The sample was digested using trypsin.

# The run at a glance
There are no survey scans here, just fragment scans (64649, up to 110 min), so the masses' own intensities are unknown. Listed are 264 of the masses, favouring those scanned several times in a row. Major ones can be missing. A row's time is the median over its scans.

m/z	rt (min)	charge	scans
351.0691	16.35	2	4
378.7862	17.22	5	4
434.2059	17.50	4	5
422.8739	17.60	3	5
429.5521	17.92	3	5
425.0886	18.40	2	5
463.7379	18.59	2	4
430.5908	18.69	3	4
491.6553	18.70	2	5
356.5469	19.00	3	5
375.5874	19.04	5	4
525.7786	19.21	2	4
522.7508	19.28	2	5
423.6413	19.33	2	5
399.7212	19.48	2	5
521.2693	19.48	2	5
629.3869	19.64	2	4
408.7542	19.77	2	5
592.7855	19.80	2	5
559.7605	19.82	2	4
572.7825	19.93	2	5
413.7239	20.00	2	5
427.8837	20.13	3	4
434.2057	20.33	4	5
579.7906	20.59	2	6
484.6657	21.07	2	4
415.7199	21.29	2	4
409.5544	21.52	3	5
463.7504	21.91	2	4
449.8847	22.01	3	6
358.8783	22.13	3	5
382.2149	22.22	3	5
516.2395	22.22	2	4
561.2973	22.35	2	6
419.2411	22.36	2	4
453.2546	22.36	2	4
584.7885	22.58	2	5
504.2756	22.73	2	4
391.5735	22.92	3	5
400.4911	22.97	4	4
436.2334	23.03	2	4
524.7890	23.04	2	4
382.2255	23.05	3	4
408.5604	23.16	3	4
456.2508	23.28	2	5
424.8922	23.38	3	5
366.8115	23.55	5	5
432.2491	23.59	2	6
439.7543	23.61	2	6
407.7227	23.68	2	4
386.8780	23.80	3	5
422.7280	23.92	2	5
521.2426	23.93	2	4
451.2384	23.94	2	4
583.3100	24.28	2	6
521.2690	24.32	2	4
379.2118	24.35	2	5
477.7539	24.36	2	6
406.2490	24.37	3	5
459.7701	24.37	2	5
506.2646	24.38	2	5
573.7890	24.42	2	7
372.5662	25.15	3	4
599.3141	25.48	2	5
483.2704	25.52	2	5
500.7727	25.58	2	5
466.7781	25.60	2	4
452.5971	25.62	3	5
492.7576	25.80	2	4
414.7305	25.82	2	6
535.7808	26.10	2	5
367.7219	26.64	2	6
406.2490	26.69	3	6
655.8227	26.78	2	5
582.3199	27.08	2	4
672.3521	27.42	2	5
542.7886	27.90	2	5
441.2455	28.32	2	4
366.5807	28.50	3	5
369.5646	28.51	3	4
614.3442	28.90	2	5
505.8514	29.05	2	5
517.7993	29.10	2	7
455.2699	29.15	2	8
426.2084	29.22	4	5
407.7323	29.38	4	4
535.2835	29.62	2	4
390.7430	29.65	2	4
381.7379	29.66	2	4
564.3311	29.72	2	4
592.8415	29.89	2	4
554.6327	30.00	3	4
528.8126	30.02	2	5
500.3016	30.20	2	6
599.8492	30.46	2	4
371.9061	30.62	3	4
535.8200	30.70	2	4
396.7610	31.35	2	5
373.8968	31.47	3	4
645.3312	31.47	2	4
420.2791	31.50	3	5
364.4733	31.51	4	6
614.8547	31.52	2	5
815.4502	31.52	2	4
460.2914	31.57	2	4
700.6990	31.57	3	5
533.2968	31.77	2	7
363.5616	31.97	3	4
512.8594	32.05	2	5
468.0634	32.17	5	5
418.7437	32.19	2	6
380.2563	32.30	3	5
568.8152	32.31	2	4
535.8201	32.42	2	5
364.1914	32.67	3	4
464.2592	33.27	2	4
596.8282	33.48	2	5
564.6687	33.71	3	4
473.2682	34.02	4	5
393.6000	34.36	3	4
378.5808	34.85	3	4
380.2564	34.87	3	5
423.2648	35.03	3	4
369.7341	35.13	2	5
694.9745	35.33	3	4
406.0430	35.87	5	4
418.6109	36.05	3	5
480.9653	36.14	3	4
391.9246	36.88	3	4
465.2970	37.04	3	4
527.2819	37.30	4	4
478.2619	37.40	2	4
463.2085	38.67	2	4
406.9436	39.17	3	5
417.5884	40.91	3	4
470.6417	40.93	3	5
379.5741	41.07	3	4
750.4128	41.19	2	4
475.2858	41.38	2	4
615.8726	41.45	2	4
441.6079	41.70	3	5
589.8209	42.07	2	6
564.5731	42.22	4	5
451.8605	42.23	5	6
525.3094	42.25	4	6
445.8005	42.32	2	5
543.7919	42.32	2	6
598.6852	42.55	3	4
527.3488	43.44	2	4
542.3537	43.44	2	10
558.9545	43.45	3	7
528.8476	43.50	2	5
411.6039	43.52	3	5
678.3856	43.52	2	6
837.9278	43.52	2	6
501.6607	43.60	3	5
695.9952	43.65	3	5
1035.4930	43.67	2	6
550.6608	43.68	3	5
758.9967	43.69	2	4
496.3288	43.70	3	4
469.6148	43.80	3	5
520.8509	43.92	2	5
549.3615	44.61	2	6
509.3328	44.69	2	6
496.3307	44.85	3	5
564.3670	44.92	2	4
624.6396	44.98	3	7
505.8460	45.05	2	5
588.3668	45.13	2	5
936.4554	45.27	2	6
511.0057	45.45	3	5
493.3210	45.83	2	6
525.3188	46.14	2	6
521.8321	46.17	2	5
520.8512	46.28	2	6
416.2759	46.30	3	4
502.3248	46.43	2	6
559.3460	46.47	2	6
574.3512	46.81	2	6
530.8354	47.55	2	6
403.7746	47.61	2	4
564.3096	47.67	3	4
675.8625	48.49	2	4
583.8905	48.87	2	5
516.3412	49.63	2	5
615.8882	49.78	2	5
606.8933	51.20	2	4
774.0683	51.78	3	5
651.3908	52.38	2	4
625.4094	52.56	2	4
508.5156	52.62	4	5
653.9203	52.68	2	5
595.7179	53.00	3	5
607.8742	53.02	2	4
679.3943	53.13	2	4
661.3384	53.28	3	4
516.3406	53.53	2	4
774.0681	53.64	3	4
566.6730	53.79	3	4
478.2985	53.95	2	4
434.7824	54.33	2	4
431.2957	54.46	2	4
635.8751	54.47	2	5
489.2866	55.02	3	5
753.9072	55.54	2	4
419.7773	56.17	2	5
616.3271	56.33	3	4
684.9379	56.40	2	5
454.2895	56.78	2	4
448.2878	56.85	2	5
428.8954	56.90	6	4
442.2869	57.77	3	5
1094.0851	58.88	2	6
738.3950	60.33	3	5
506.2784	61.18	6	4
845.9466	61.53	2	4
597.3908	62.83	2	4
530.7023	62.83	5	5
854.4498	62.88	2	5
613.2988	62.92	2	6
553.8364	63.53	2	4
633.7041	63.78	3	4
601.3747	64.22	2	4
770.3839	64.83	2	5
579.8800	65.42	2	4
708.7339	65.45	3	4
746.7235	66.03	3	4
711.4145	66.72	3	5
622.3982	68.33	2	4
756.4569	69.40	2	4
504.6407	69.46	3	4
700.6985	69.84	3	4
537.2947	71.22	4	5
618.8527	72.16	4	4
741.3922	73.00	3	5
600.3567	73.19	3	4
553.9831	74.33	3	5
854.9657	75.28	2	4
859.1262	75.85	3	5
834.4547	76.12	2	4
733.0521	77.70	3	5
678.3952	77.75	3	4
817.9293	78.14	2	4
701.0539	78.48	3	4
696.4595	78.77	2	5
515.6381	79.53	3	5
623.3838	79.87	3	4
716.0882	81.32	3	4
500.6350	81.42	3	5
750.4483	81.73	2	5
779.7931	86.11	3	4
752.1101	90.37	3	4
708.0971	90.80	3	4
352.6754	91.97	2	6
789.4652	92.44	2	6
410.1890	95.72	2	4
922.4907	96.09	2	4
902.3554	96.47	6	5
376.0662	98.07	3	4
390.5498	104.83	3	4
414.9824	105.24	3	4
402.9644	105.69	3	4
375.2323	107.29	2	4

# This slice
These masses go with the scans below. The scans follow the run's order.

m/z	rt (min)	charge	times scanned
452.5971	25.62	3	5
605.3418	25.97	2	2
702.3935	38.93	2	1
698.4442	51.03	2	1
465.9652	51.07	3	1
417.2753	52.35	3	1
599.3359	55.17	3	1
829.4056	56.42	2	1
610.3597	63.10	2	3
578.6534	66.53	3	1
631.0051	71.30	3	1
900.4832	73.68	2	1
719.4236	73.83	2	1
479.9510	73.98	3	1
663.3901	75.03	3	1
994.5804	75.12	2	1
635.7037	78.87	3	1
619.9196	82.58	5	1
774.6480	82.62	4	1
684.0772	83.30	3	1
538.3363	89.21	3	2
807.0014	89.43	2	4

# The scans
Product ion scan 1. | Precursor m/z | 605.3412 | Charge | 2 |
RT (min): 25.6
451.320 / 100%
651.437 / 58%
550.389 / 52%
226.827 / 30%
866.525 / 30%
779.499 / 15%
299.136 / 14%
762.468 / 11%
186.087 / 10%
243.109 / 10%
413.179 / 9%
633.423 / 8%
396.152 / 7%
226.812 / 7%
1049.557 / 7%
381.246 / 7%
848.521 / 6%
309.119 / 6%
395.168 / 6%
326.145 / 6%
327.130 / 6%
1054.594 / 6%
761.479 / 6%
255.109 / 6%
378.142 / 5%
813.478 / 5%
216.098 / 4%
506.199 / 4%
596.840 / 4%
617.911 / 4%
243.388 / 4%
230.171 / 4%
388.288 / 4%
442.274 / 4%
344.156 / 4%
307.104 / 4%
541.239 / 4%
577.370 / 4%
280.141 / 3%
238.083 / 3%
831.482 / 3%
Peptide call: ANGTSQTVK[+304.2071]
Reliability: 99%
Alternative assignments: nothing close
Annotation:
* 451.320 = y1
* 651.437 = y3
* 550.389 = y2
* 866.525 = y5
* 779.499 = y4
* 762.468 = y4-NH3
* 186.087 = b2
* 243.109 = b3
* 413.179 = b5-H2O
* 633.423 = y3-H2O
* 381.246 = y4-H2O 2+
* 848.521 = y5-H2O
* 326.145 = b4-H2O
* 327.130 = b4-NH3
* 761.479 = y4-H2O
* 216.098 = int(SQ)
* 344.156 = b4
* 541.239 = b6-H2O

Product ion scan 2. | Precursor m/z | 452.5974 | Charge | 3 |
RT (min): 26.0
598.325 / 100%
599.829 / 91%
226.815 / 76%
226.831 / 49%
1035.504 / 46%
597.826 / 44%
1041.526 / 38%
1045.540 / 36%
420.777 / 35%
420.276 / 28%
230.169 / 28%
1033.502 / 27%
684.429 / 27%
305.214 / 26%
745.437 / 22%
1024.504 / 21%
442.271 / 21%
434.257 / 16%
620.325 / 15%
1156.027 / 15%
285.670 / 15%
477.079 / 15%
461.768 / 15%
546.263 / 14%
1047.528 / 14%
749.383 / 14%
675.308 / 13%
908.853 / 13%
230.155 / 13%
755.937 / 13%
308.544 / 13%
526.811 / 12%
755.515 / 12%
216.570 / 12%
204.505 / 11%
Peptide call: unassigned

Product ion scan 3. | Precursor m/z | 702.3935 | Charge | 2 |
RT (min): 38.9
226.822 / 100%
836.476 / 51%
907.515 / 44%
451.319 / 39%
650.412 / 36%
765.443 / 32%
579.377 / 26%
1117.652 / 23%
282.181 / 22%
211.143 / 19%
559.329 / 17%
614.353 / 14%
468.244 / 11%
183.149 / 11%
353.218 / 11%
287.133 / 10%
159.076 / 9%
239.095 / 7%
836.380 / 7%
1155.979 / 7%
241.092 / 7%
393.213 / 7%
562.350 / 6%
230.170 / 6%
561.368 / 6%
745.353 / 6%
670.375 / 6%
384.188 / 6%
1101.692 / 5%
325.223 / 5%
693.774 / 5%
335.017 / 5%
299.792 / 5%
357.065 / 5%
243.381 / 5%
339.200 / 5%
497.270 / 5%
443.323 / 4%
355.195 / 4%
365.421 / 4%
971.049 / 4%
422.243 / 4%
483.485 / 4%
Peptide call: SAQPLAADAQK[+304.2071]
Reliability: 99%
Alternative assignments: nothing close
Annotation:
* 836.476 = y5
* 907.515 = y6
* 451.319 = y1
* 650.412 = y3
* 765.443 = y4
* 579.377 = y2
* 1117.652 = y8
* 282.181 = int(PLA)
* 211.143 = int(PL)
* 559.329 = y8 2+
* 614.353 = y9-H2O 2+
* 468.244 = int(PLAAD)
* 183.149 = int(PL-CO)
* 353.218 = int(PLAA)
* 287.133 = b3
* 159.076 = b2
* 562.350 = y2-NH3
* 561.368 = y2-H2O
* 384.188 = b4
* 339.200 = int(QPL)
* 497.270 = b5

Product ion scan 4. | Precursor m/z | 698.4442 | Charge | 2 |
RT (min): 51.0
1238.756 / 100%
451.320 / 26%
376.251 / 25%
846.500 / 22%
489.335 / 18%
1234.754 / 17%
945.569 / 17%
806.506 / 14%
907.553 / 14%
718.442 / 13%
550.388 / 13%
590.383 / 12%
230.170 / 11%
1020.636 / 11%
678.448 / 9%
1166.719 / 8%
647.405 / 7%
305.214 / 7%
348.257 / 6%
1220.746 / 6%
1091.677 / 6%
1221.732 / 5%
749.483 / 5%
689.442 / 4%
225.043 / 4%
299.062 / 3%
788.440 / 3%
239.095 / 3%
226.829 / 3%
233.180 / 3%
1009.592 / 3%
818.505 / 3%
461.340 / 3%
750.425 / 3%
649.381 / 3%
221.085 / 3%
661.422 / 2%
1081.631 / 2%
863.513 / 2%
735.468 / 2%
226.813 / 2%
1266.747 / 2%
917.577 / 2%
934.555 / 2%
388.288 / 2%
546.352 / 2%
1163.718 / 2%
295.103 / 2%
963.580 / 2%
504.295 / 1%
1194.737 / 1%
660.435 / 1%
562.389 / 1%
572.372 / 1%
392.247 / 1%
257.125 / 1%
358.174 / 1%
Peptide call: [+304.2071]-ALTGAQVK[+304.2071]
Reliability: 99%
Alternative assignments: nothing close
Annotation:
* 451.320 = y1
* 376.251 = b1
* 846.500 = b6
* 489.335 = b2
* 945.569 = b7
* 806.506 = y5
* 907.553 = y6
* 718.442 = b5
* 550.388 = y2
* 590.383 = b3
* 1020.636 = y7
* 678.448 = y3
* 647.405 = b4
* 305.214 = whole tag
* 348.257 = a1
* 749.483 = y4
* 689.442 = p-H2O 2+
* 818.505 = a6
* 461.340 = a2
* 661.422 = y3-NH3
* 917.577 = a7
* 660.435 = y3-H2O
* 562.389 = a3
* 572.372 = b3-H2O
* 257.125 = int(GAQ)
* 358.174 = int(TGAQ)

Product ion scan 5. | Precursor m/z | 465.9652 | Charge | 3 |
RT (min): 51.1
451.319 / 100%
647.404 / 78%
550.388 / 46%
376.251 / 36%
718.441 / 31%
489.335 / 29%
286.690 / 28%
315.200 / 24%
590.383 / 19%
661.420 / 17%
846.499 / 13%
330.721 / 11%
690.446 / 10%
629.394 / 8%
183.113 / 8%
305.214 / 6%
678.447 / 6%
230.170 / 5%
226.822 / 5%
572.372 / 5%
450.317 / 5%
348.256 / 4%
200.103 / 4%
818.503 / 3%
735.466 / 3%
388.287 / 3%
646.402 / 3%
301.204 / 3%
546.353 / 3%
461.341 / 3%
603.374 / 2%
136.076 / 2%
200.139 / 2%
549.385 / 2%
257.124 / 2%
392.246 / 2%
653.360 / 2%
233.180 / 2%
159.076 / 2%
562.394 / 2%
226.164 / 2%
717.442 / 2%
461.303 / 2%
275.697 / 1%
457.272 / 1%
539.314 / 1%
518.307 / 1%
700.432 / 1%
The same neutral mass as scan 4, at another charge and at about the same time. Shared peaks include scan 4's b2, b3, b4, b5, b6, y1, y2 and y3.
Peptide call: [+304.2071]-ALTGAQVK[+304.2071]
Reliability: 99%
Alternative assignments: nothing close
Annotation:
* 451.319 = y1
* 647.404 = b4
* 550.388 = y2
* 376.251 = b1
* 718.441 = b5
* 489.335 = b2
* 590.383 = b3
* 661.420 = y3-NH3
* 846.499 = b6
* 690.446 = a5
* 629.394 = b4-H2O
* 305.214 = whole tag
* 678.447 = y3
* 572.372 = b3-H2O
* 348.256 = a1
* 200.103 = int(AQ)
* 818.503 = a6
* 461.341 = a2
* 257.124 = int(GAQ)
* 159.076 = int(TG)
* 226.164 = y1 2+
* 275.697 = y2 2+
* 700.432 = b5-H2O

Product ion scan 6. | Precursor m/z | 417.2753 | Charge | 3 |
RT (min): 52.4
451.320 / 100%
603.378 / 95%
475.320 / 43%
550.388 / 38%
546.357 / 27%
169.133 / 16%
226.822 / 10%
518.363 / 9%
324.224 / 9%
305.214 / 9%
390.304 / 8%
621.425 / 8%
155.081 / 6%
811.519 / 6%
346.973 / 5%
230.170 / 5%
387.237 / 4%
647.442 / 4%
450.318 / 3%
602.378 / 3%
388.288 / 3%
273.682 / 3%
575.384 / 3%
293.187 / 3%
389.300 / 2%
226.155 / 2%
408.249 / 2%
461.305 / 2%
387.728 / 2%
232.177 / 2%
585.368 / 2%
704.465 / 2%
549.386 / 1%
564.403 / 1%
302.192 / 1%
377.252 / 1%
Peptide call: [+304.2071]-IGAGPVK[+304.2071]
Reliability: 99%
Alternative assignments: nothing close
Annotation:
* 451.320 = y1
* 603.378 = b4
* 475.320 = b2
* 550.388 = y2
* 546.357 = b3
* 518.363 = a3
* 324.224 = y3 2+
* 305.214 = whole tag
* 390.304 = a1
* 155.081 = int(GP)
* 647.442 = y3
* 575.384 = a4
* 408.249 = y6-NH3 2+
* 585.368 = b4-H2O
* 704.465 = y4

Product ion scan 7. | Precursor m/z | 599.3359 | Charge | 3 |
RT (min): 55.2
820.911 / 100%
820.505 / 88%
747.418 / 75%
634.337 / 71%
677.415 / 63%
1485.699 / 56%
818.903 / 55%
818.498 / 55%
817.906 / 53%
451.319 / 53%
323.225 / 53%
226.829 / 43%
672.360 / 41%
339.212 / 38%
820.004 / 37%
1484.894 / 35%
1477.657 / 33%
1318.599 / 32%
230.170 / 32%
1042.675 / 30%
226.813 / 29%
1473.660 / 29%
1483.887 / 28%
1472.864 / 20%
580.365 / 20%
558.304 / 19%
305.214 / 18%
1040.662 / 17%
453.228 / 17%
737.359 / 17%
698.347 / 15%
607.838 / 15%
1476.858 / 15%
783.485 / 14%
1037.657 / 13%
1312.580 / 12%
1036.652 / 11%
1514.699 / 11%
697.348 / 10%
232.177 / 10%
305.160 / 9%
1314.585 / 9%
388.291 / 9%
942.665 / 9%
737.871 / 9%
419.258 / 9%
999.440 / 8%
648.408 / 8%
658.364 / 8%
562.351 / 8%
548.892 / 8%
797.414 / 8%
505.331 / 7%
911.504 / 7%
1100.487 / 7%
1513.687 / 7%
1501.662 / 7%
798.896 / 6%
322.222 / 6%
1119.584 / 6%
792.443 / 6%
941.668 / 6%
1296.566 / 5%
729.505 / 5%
Peptide call: [+304.2071]-AEEIVASDPEK[+304.2071]
Reliability: 99%
Alternative assignments: nothing close
Annotation:
* 747.418 = b4
* 634.337 = b3
* 677.415 = y3
* 451.319 = y1
* 339.212 = y3 2+
* 580.365 = y2
* 305.214 = whole tag
* 562.351 = y2-H2O
* 1119.584 = b8
* 792.443 = y4

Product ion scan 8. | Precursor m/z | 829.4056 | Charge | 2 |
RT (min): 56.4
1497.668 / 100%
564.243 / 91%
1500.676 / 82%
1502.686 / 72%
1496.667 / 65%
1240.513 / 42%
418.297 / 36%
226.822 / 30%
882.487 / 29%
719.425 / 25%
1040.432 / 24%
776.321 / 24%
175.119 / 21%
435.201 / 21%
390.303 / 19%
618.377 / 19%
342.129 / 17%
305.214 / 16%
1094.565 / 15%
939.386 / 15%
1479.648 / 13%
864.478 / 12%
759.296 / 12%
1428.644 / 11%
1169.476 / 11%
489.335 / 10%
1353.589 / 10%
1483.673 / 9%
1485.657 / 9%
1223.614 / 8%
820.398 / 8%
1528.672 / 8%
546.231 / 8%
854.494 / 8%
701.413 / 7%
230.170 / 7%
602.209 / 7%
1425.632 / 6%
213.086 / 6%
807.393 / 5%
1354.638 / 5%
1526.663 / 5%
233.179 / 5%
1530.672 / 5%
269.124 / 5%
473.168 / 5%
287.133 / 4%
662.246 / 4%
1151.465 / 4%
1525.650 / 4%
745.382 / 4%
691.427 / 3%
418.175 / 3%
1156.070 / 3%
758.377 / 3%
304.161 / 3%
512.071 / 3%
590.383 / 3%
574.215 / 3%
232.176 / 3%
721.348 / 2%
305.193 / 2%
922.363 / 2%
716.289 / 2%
Peptide call: [+304.2071]-LAETYPDEMER
Reliability: 99%
Alternative assignments: nothing close
Annotation:
* 564.243 = y4
* 1240.513 = y10
* 418.297 = b1
* 882.487 = b5
* 719.425 = b4
* 1040.432 = y8
* 776.321 = y6
* 175.119 = y1
* 435.201 = y3
* 390.303 = a1
* 618.377 = b3
* 342.129 = int(PDE)
* 305.214 = whole tag
* 1094.565 = b7
* 939.386 = y7
* 864.478 = b5-H2O
* 759.296 = y6-NH3
* 1169.476 = y9
* 489.335 = b2
* 1223.614 = b8
* 820.398 = p-H2O 2+
* 546.231 = y4-H2O
* 854.494 = a5
* 701.413 = b4-H2O
* 602.209 = int(PDEME)
* 213.086 = int(PD)
* 1354.638 = b9
* 473.168 = int(PDEM)
* 287.133 = y2-NH3
* 662.246 = y5-NH3
* 1151.465 = y9-H2O
* 691.427 = a4
* 418.175 = y3-NH3
* 304.161 = y2
* 590.383 = a3
* 922.363 = y7-NH3

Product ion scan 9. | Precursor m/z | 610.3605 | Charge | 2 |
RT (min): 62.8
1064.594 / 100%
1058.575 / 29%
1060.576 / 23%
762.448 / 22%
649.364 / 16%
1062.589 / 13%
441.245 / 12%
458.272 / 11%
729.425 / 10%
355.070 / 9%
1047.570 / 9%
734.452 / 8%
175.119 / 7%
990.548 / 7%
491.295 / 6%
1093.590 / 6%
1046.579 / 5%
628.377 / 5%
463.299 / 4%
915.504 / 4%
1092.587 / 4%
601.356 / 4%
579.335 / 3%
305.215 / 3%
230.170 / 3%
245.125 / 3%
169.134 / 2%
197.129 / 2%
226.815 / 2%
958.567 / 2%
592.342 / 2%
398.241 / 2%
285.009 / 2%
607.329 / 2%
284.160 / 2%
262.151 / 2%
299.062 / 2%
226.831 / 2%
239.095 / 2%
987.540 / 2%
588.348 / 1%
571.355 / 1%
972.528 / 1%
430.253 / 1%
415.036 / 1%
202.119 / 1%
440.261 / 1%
Peptide call: [+304.2071]-WTGIPVSR
Reliability: 99%
Alternative assignments: nothing close
Annotation:
* 762.448 = b4
* 649.364 = b3
* 441.245 = y4-NH3
* 458.272 = y4
* 729.425 = y7
* 734.452 = a4
* 175.119 = y1
* 491.295 = b1
* 628.377 = y6
* 463.299 = a1
* 601.356 = p-H2O 2+
* 305.215 = whole tag
* 245.125 = y2-NH3
* 958.567 = b6
* 592.342 = b2
* 284.160 = int(PVS)
* 262.151 = y2
* 571.355 = y5
* 440.261 = y4-H2O

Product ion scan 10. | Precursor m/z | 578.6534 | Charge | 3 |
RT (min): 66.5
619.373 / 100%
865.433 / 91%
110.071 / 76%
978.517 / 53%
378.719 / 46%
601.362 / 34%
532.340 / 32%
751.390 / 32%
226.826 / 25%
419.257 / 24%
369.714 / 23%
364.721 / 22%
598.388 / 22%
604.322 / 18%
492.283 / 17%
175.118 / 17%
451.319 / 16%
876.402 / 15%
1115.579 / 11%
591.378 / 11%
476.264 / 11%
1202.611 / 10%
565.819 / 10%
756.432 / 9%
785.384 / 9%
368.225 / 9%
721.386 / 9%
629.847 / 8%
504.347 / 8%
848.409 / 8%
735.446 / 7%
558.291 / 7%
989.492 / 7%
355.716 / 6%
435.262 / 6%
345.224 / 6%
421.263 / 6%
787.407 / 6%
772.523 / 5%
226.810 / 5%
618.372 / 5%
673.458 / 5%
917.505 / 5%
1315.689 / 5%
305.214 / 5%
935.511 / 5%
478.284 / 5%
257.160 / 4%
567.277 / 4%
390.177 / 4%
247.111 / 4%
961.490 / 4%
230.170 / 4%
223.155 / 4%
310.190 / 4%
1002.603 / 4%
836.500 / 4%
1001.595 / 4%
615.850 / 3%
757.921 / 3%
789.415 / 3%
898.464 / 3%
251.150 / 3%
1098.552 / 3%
Peptide call: [+304.2071]-NLSHLNFQMAVR
Reliability: 99%
Alternative assignments: nothing close
Annotation:
* 619.373 = b3
* 865.433 = y7
* 110.071 = imm H
* 978.517 = y8
* 378.719 = b4 2+
* 601.362 = b3-H2O
* 532.340 = b2
* 751.390 = y6
* 419.257 = b1
* 369.714 = b4-H2O 2+
* 604.322 = y5
* 492.283 = b6 2+
* 175.118 = y1
* 1115.579 = y9
* 591.378 = a3
* 476.264 = y4
* 1202.611 = y10
* 565.819 = b7 2+
* 756.432 = b4
* 629.847 = b8 2+
* 504.347 = a2
* 848.409 = y7-NH3
* 558.291 = y9 2+
* 435.262 = b5 2+
* 345.224 = y3
* 1315.689 = y11
* 305.214 = whole tag
* 257.160 = y2-NH3
* 390.177 = int(NFQ)
* 961.490 = y8-NH3
* 223.155 = int(HL-CO)
* 251.150 = int(HL)
* 1098.552 = y9-NH3

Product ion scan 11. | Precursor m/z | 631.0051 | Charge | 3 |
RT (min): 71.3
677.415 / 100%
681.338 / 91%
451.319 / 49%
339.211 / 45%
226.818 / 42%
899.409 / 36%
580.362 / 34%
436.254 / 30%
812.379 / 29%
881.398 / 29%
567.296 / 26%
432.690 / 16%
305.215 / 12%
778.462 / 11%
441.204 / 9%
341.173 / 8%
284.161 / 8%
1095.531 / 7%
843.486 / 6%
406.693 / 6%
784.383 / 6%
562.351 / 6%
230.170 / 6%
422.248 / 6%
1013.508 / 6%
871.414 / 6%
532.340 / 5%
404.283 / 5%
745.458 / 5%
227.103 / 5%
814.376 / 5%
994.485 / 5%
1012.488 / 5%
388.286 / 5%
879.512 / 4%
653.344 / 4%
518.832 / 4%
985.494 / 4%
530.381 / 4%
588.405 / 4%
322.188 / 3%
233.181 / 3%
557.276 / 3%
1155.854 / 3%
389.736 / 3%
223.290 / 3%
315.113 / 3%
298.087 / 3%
Peptide call: [+304.2071]-MMNMSLTTPEK[+304.2071]
Reliability: 99%
Alternative assignments: nothing close
Annotation:
* 677.415 = y3
* 681.338 = b3
* 451.319 = y1
* 339.211 = y3 2+
* 899.409 = b5
* 580.362 = y2
* 436.254 = b1
* 812.379 = b4
* 881.398 = b5-H2O
* 567.296 = b2
* 305.215 = whole tag
* 778.462 = y4
* 1095.531 = b7-H2O
* 784.383 = a4
* 562.351 = y2-H2O
* 871.414 = a5
* 227.103 = int(PE)
* 994.485 = b6-H2O
* 1012.488 = b6
* 879.512 = y5
* 653.344 = a3
* 389.736 = y4 2+

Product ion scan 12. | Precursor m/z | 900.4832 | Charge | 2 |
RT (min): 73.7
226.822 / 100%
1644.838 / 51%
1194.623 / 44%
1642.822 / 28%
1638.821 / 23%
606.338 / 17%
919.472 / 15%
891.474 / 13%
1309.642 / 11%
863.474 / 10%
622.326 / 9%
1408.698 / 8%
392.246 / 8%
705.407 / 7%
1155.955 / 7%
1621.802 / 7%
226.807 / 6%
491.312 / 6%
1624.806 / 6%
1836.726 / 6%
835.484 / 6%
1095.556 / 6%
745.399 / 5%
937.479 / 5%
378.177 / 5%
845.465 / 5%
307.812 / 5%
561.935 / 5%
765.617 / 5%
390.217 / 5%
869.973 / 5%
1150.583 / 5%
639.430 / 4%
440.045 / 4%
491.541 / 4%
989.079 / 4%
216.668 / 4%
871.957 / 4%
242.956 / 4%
Peptide call: [+304.2071]-SVDVGTW[+15.9949]IAGVGYR
Reliability: 40%
Alternative assignments: something else 60%
Annotation:
* 1194.623 = y11
* 606.338 = b3
* 891.474 = p-H2O 2+
* 1309.642 = y12
* 863.474 = b6
* 622.326 = y6
* 1408.698 = y13
* 392.246 = b1
* 705.407 = b4
* 491.312 = b2
* 835.484 = a6
* 1095.556 = y10
* 937.479 = y8
* 378.177 = y3-NH3
* 845.465 = b6-H2O

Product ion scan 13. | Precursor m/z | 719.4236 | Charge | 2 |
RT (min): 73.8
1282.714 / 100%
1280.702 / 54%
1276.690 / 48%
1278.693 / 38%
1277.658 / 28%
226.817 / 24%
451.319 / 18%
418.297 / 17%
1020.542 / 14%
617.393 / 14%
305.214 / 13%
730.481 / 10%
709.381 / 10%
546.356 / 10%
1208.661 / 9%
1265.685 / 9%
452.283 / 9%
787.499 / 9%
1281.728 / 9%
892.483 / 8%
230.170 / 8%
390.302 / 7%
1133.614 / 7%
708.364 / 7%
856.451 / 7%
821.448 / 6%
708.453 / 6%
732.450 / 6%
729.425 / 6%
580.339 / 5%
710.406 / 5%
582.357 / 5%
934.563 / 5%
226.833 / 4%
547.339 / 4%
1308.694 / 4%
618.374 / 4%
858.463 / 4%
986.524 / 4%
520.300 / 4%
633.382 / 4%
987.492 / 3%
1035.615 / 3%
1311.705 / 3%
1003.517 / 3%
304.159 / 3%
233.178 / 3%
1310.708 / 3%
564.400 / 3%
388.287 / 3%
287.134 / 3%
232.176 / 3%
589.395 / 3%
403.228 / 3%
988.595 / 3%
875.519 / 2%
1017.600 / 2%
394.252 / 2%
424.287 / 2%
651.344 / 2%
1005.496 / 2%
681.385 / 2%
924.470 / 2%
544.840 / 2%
Peptide call: [+304.2071]-LQAIGFTVER
Reliability: 99%
Alternative assignments: nothing close
Annotation:
* 418.297 = b1
* 1020.542 = y9
* 617.393 = b3
* 305.214 = whole tag
* 730.481 = b4
* 546.356 = b2
* 787.499 = b5
* 892.483 = y8
* 390.302 = a1
* 708.364 = y6
* 821.448 = y7
* 710.406 = p-H2O 2+
* 934.563 = b6
* 1035.615 = b7
* 1003.517 = y9-NH3
* 304.159 = y2
* 287.134 = y2-NH3
* 589.395 = a3
* 403.228 = y3
* 1017.600 = b7-H2O
* 651.344 = y5

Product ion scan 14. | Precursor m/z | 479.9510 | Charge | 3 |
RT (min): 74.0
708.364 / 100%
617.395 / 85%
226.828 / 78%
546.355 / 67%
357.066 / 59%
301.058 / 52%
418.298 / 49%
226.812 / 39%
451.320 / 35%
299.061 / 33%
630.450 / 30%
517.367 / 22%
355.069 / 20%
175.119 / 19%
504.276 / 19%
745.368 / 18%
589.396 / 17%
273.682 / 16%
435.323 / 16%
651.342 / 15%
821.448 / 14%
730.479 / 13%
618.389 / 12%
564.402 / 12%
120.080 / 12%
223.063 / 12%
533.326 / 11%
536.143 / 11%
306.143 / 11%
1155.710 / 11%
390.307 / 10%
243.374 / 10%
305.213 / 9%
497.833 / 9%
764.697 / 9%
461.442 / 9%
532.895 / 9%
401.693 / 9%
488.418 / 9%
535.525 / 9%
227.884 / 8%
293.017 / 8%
The same neutral mass as scan 13, in a different charge state and at about the same time. The peaks in common include that scan's b1, b2, b3, b4, y5, y6 and y7.
Peptide call: [+304.2071]-LQAIGFTVER
Reliability: 99%
Alternative assignments: nothing close
Annotation:
* 708.364 = y6
* 617.395 = b3
* 546.355 = b2
* 418.298 = b1
* 175.119 = y1
* 504.276 = y4
* 589.396 = a3
* 651.342 = y5
* 821.448 = y7
* 730.479 = b4
* 120.080 = imm F
* 306.143 = int(GFT)
* 390.307 = a1
* 305.213 = whole tag

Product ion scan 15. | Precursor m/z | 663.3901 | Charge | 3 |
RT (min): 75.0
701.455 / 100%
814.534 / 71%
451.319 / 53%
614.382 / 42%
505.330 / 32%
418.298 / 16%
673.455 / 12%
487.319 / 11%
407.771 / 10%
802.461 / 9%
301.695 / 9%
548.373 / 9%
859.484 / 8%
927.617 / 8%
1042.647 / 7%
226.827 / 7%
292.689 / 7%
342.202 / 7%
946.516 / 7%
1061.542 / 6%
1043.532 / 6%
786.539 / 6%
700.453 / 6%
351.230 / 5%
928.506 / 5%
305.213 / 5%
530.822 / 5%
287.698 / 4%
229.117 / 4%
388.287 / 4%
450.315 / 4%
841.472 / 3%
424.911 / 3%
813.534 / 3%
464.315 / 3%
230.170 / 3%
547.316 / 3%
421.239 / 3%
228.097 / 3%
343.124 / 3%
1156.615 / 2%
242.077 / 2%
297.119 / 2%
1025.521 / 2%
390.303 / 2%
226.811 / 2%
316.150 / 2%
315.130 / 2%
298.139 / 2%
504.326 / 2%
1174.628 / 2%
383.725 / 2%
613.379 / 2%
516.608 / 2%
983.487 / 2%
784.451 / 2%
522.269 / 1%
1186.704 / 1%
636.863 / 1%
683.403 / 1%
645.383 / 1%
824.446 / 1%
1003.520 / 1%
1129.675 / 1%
Peptide call: [+304.2071]-LSPVIIDSGTSYK[+304.2071]
Reliability: 99%
Alternative assignments: nothing close
Annotation:
* 701.455 = b4
* 814.534 = b5
* 451.319 = y1
* 614.382 = y2
* 505.330 = b2
* 418.298 = b1
* 673.455 = a4
* 487.319 = b2-H2O
* 802.461 = y4
* 859.484 = y5
* 927.617 = b6
* 1042.647 = b7
* 342.202 = y3-H2O 2+
* 946.516 = y6
* 1061.542 = y7
* 1043.532 = y7-H2O
* 786.539 = a5
* 928.506 = y6-H2O
* 305.213 = whole tag
* 229.117 = int(ID)
* 841.472 = y5-H2O
* 421.239 = y5-H2O 2+
* 1156.615 = y8-H2O
* 390.303 = a1
* 316.150 = int(IDS)
* 298.139 = int(IDS-H2O)
* 1174.628 = y8
* 784.451 = y4-H2O
* 522.269 = y7-H2O 2+
* 1186.704 = b9
* 683.403 = y3-H2O
* 1129.675 = b8

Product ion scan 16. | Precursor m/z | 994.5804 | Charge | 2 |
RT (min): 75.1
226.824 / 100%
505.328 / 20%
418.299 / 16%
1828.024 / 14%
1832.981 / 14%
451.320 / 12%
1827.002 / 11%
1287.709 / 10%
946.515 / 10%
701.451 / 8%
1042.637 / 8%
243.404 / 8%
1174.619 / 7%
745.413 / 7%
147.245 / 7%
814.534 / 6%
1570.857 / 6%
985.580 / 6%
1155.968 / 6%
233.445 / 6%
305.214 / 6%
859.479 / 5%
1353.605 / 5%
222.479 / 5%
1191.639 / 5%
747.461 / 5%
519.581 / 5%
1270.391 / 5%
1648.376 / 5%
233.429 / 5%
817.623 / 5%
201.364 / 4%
The same neutral mass as scan 15, in a different charge state and at about the same time. The peaks in common include that scan's b2, b4, b5, b7, y1, y5, y6 and y8.
Peptide call: [+304.2071]-LSPVIIDSGTSYK[+304.2071]
Reliability: 99%
Alternative assignments: nothing close
Annotation:
* 505.328 = b2
* 418.299 = b1
* 451.320 = y1
* 1287.709 = y9
* 946.515 = y6
* 701.451 = b4
* 1042.637 = b7
* 1174.619 = y8
* 814.534 = b5
* 1570.857 = y12
* 985.580 = p-H2O 2+
* 305.214 = whole tag
* 859.479 = y5

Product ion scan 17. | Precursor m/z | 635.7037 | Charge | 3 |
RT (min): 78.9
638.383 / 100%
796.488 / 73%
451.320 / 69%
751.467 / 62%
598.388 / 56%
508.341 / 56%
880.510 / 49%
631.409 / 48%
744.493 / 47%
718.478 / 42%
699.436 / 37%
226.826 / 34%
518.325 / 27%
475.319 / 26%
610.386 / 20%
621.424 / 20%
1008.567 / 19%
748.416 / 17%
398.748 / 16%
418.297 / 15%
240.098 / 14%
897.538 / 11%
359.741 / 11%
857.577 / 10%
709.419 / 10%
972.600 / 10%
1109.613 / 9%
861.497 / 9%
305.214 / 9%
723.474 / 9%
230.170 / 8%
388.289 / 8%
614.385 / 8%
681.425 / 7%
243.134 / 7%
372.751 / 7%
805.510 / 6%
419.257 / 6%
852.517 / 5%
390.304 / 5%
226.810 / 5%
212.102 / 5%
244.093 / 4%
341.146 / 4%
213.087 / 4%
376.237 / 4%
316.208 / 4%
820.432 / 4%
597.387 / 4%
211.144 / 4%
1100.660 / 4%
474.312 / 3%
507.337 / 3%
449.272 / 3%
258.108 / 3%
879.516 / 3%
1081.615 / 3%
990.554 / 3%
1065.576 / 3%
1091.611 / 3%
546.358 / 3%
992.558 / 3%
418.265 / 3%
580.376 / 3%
Peptide call: [+304.2071]-LGYLEQTPTFK[+304.2071]
Reliability: 99%
Alternative assignments: nothing close
Annotation:
* 638.383 = b3
* 796.488 = y4
* 451.320 = y1
* 751.467 = b4
* 598.388 = y2
* 880.510 = b5
* 699.436 = y3
* 475.319 = b2
* 610.386 = a3
* 1008.567 = b6
* 398.748 = y4 2+
* 418.297 = b1
* 240.098 = int(EQ-H2O)
* 897.538 = y5
* 1109.613 = b7
* 305.214 = whole tag
* 723.474 = a4
* 681.425 = y3-H2O
* 243.134 = int(LE)
* 852.517 = a5
* 390.304 = a1
* 449.272 = y5 2+
* 258.108 = int(EQ)
* 1081.615 = a7
* 990.554 = b6-H2O
* 1091.611 = b7-H2O
* 580.376 = y2-H2O
Probably mixed in: [+304.2071]-NVLLIDQSPIGK[+304.2071], 3+, precursor 635.73. Ions: y2 508.341, b2 518.325, y3 621.424, b3 631.409, y4 718.478, b4 744.493, y5 805.510, b5 857.577, b6 972.600, b7 1100.660

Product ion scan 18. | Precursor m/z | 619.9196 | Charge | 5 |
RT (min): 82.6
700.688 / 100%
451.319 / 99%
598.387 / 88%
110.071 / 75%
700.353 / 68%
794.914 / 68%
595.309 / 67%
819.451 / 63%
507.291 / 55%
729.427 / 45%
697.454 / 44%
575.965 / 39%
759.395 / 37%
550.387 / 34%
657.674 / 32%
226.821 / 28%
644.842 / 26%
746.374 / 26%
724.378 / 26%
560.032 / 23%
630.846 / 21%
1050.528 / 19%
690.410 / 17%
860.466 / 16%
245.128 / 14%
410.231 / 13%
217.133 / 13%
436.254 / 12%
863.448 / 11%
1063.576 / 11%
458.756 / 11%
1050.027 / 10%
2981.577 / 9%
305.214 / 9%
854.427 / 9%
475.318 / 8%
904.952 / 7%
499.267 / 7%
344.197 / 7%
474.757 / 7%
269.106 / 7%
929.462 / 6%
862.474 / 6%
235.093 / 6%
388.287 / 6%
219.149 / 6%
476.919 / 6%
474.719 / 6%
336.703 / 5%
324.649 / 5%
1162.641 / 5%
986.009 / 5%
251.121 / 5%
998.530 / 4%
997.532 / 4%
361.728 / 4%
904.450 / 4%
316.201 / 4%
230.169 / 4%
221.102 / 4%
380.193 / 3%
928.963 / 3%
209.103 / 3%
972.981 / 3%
Peptide call: [+304.2071]-VGSRDESPGVTGAAHMLEHMMFK[+304.2071]
Reliability: 99%
Alternative assignments: nothing close
Annotation:
* 700.688 = b18 3+ isotope
* 451.319 = y1
* 598.387 = y2
* 110.071 = imm H
* 700.353 = b18 3+
* 794.914 = b14 2+
* 595.309 = b9 2+
* 729.427 = y3
* 575.965 = b15 3+
* 759.395 = b13 2+
* 644.842 = b10 2+
* 1050.528 = b18 2+ isotope
* 860.466 = y4
* 410.231 = b5 2+
* 863.448 = b15 2+
* 1050.027 = b18 2+
* 305.214 = whole tag
* 904.952 = y13 2+ isotope
* 499.267 = y5 2+
* 474.757 = b6 2+
* 269.106 = int(HM)
* 929.462 = b16 2+ isotope
* 998.530 = y5 isotope
* 997.532 = y5
* 904.450 = y13 2+
* 380.193 = int(LEH)
* 928.963 = b16 2+
* 209.103 = int(AH)
Probably mixed in: [+304.2071]-GISQEPFVFVK[+304.2071], 3+, precursor 620.37. Ions: b2 475.318, y2 550.387, b4 690.410, y3 697.454, b5 819.451, b7 1063.576, b8 1162.641

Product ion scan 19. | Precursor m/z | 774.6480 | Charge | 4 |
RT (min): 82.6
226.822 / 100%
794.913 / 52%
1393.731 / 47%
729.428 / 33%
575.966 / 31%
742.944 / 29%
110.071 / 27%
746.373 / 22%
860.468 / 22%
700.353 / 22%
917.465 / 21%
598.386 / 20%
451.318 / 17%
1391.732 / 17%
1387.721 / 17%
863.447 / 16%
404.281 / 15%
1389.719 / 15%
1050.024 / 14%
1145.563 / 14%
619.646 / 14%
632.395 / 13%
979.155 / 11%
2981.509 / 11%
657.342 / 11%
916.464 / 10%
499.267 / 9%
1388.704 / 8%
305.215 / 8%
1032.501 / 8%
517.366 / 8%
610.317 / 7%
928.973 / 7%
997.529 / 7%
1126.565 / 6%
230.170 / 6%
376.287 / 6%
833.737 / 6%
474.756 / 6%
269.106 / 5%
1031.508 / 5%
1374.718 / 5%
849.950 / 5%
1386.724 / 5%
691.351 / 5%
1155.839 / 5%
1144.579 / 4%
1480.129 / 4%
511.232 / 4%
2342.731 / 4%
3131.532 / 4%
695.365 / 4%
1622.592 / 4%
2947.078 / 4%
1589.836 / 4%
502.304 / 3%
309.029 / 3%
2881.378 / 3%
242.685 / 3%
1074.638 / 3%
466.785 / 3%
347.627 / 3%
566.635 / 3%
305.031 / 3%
Same neutral mass as scan 18, in a different charge state and at about the same time. Recurring here: scan 18's b18 2+, b18 3+, y1, y2, y3, y4, y5 and y5 2+.
Peptide call: [+304.2071]-VGSRDESPGVTGAAHMLEHMMFK[+304.2071]
Reliability: 99%
Alternative assignments: nothing close
Annotation:
* 794.913 = b14 2+
* 729.428 = y3
* 575.966 = b15 3+
* 110.071 = imm H
* 860.468 = y4
* 700.353 = b18 3+
* 598.386 = y2
* 451.318 = y1
* 863.447 = b15 2+
* 404.281 = b1
* 1389.719 = b11
* 1050.024 = b18 2+
* 619.646 = b16 3+
* 657.342 = b17 3+
* 499.267 = y5 2+
* 305.215 = whole tag
* 928.973 = b16 2+
* 997.529 = y5
* 1126.565 = y6
* 376.287 = a1
* 474.756 = b6 2+
* 269.106 = int(HM)
* 511.232 = int(HMLE)
* 695.365 = b11 2+

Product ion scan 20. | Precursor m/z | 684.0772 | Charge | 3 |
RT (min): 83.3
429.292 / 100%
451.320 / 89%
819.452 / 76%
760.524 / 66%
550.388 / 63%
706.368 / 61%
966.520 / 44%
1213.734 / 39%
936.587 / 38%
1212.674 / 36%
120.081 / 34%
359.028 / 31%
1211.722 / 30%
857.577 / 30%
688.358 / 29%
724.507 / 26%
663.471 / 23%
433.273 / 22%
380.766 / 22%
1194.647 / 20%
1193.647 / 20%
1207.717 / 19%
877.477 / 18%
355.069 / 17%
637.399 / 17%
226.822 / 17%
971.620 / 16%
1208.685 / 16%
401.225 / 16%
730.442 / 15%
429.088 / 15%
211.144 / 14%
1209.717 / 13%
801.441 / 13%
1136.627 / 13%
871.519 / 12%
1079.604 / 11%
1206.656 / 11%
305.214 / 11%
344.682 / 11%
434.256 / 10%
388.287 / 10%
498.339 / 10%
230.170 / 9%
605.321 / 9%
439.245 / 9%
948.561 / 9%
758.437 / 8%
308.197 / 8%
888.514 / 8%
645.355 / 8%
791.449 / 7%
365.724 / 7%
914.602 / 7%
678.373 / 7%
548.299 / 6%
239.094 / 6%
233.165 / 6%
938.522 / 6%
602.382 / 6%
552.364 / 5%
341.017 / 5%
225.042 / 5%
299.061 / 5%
Peptide call: [+304.2071]-ENGTIFLGGPPLVK[+304.2071]
Reliability: 99%
Alternative assignments: nothing close
Annotation:
* 429.292 = y5 2+
* 451.320 = y1
* 819.452 = b5
* 760.524 = y4
* 550.388 = y2
* 706.368 = b4
* 966.520 = b6
* 120.081 = imm F
* 857.577 = y5
* 688.358 = b4-H2O
* 663.471 = y3
* 380.766 = y4 2+
* 1194.647 = b9 isotope
* 1193.647 = b9
* 971.620 = y7
* 211.144 = int(PL)
* 801.441 = b5-H2O
* 1136.627 = b8
* 1079.604 = b7
* 305.214 = whole tag
* 434.256 = b1
* 605.321 = b3
* 308.197 = int(PPL)
* 914.602 = y6
* 678.373 = a4
* 548.299 = b2
* 938.522 = a6
Probably mixed in: [+304.2071]-QPDLIPLLR, 2+, precursor 684.93. Ions: y4 498.339, b3 645.355, y6 724.507, b4 758.437, b5 871.519, y8 936.587

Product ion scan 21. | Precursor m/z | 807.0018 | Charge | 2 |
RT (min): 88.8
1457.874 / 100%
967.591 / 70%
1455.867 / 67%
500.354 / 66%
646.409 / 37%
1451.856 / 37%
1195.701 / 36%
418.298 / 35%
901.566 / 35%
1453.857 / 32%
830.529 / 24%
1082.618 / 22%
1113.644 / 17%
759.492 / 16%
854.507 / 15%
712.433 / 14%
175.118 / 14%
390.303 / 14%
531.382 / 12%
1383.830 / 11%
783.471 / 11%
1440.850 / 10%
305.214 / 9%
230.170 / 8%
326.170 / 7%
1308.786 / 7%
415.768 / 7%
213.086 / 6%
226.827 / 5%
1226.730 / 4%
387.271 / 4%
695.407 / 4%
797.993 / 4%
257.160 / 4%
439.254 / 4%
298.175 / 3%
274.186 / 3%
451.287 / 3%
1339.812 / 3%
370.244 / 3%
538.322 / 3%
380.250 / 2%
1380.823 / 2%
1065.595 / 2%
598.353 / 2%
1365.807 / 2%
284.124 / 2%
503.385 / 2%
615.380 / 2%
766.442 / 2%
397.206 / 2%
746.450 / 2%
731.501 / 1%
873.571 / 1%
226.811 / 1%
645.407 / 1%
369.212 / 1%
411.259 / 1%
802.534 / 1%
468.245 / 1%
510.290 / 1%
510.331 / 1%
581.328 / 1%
Peptide call: [+304.2071]-LLDLAAPDIIVR
Reliability: 99%
Alternative assignments: nothing close
Annotation:
* 967.591 = y9
* 500.354 = y4
* 646.409 = b3
* 1195.701 = y11
* 418.298 = b1
* 901.566 = b6
* 830.529 = b5
* 1082.618 = y10
* 1113.644 = b8
* 759.492 = b4
* 854.507 = y8
* 712.433 = y6
* 175.118 = y1
* 390.303 = a1
* 531.382 = b2
* 783.471 = y7
* 305.214 = whole tag
* 326.170 = int(PDI)
* 213.086 = int(PD)
* 1226.730 = b9
* 387.271 = y3
* 695.407 = y6-NH3
* 797.993 = p-H2O 2+
* 257.160 = y2-NH3
* 439.254 = int(PDII)
* 274.186 = y2
* 1339.812 = b10
* 370.244 = y3-NH3
* 538.322 = int(PDIIV)
* 1065.595 = y10-NH3
* 598.353 = y11 2+
* 284.124 = int(APD)
* 503.385 = a2
* 615.380 = y5
* 766.442 = y7-NH3
* 397.206 = int(APDI)
* 731.501 = a4
* 873.571 = a6
* 802.534 = a5

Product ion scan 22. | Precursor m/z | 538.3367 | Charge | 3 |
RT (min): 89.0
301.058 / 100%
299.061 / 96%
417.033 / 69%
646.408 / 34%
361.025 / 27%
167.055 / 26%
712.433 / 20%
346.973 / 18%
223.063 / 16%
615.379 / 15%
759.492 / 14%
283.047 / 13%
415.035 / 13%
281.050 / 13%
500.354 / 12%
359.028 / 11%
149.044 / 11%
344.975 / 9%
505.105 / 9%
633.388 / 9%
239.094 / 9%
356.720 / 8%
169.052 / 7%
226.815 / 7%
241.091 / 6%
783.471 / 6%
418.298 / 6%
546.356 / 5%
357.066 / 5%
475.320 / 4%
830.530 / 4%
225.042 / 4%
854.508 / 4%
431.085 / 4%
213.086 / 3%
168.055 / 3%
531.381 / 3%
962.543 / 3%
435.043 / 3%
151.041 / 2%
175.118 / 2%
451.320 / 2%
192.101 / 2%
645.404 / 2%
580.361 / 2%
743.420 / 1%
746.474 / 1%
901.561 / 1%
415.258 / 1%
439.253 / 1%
Same neutral mass as scan 21, in a different charge state and at about the same time. Recurring here: scan 21's b5, b6, y1, y4, y5, y6, y7 and y8.
Peptide call: [+304.2071]-LLDLAAPDIIVR
Reliability: 99%
Alternative assignments: nothing close
Annotation:
* 646.408 = b3
* 712.433 = y6
* 615.379 = y5
* 759.492 = b4
* 500.354 = y4
* 356.720 = y6 2+
* 783.471 = y7
* 418.298 = b1
* 830.530 = b5
* 854.508 = y8
* 531.381 = b2
* 175.118 = y1
* 901.561 = b6

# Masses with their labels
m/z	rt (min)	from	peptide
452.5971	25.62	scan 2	no label
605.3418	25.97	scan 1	ANGTSQTVK[+304.2071]
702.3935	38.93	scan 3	SAQPLAADAQK[+304.2071]
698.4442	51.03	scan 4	[+304.2071]-ALTGAQVK[+304.2071]
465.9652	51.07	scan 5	[+304.2071]-ALTGAQVK[+304.2071]
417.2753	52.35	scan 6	[+304.2071]-IGAGPVK[+304.2071]
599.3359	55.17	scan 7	[+304.2071]-AEEIVASDPEK[+304.2071]
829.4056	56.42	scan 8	[+304.2071]-LAETYPDEMER
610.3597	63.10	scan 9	[+304.2071]-WTGIPVSR
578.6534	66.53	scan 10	[+304.2071]-NLSHLNFQMAVR
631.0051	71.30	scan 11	[+304.2071]-MMNMSLTTPEK[+304.2071]
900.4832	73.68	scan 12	[+304.2071]-SVDVGTW[+15.9949]IAGVGYR (only a guess)
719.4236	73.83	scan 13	[+304.2071]-LQAIGFTVER
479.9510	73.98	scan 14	[+304.2071]-LQAIGFTVER
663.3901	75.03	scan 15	[+304.2071]-LSPVIIDSGTSYK[+304.2071]
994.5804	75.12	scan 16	[+304.2071]-LSPVIIDSGTSYK[+304.2071]
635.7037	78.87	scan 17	[+304.2071]-LGYLEQTPTFK[+304.2071]
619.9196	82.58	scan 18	[+304.2071]-VGSRDESPGVTGAAHMLEHMMFK[+304.2071]
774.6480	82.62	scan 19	[+304.2071]-VGSRDESPGVTGAAHMLEHMMFK[+304.2071]
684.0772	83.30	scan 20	[+304.2071]-ENGTIFLGGPPLVK[+304.2071]
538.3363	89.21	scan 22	[+304.2071]-LLDLAAPDIIVR
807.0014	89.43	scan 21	[+304.2071]-LLDLAAPDIIVR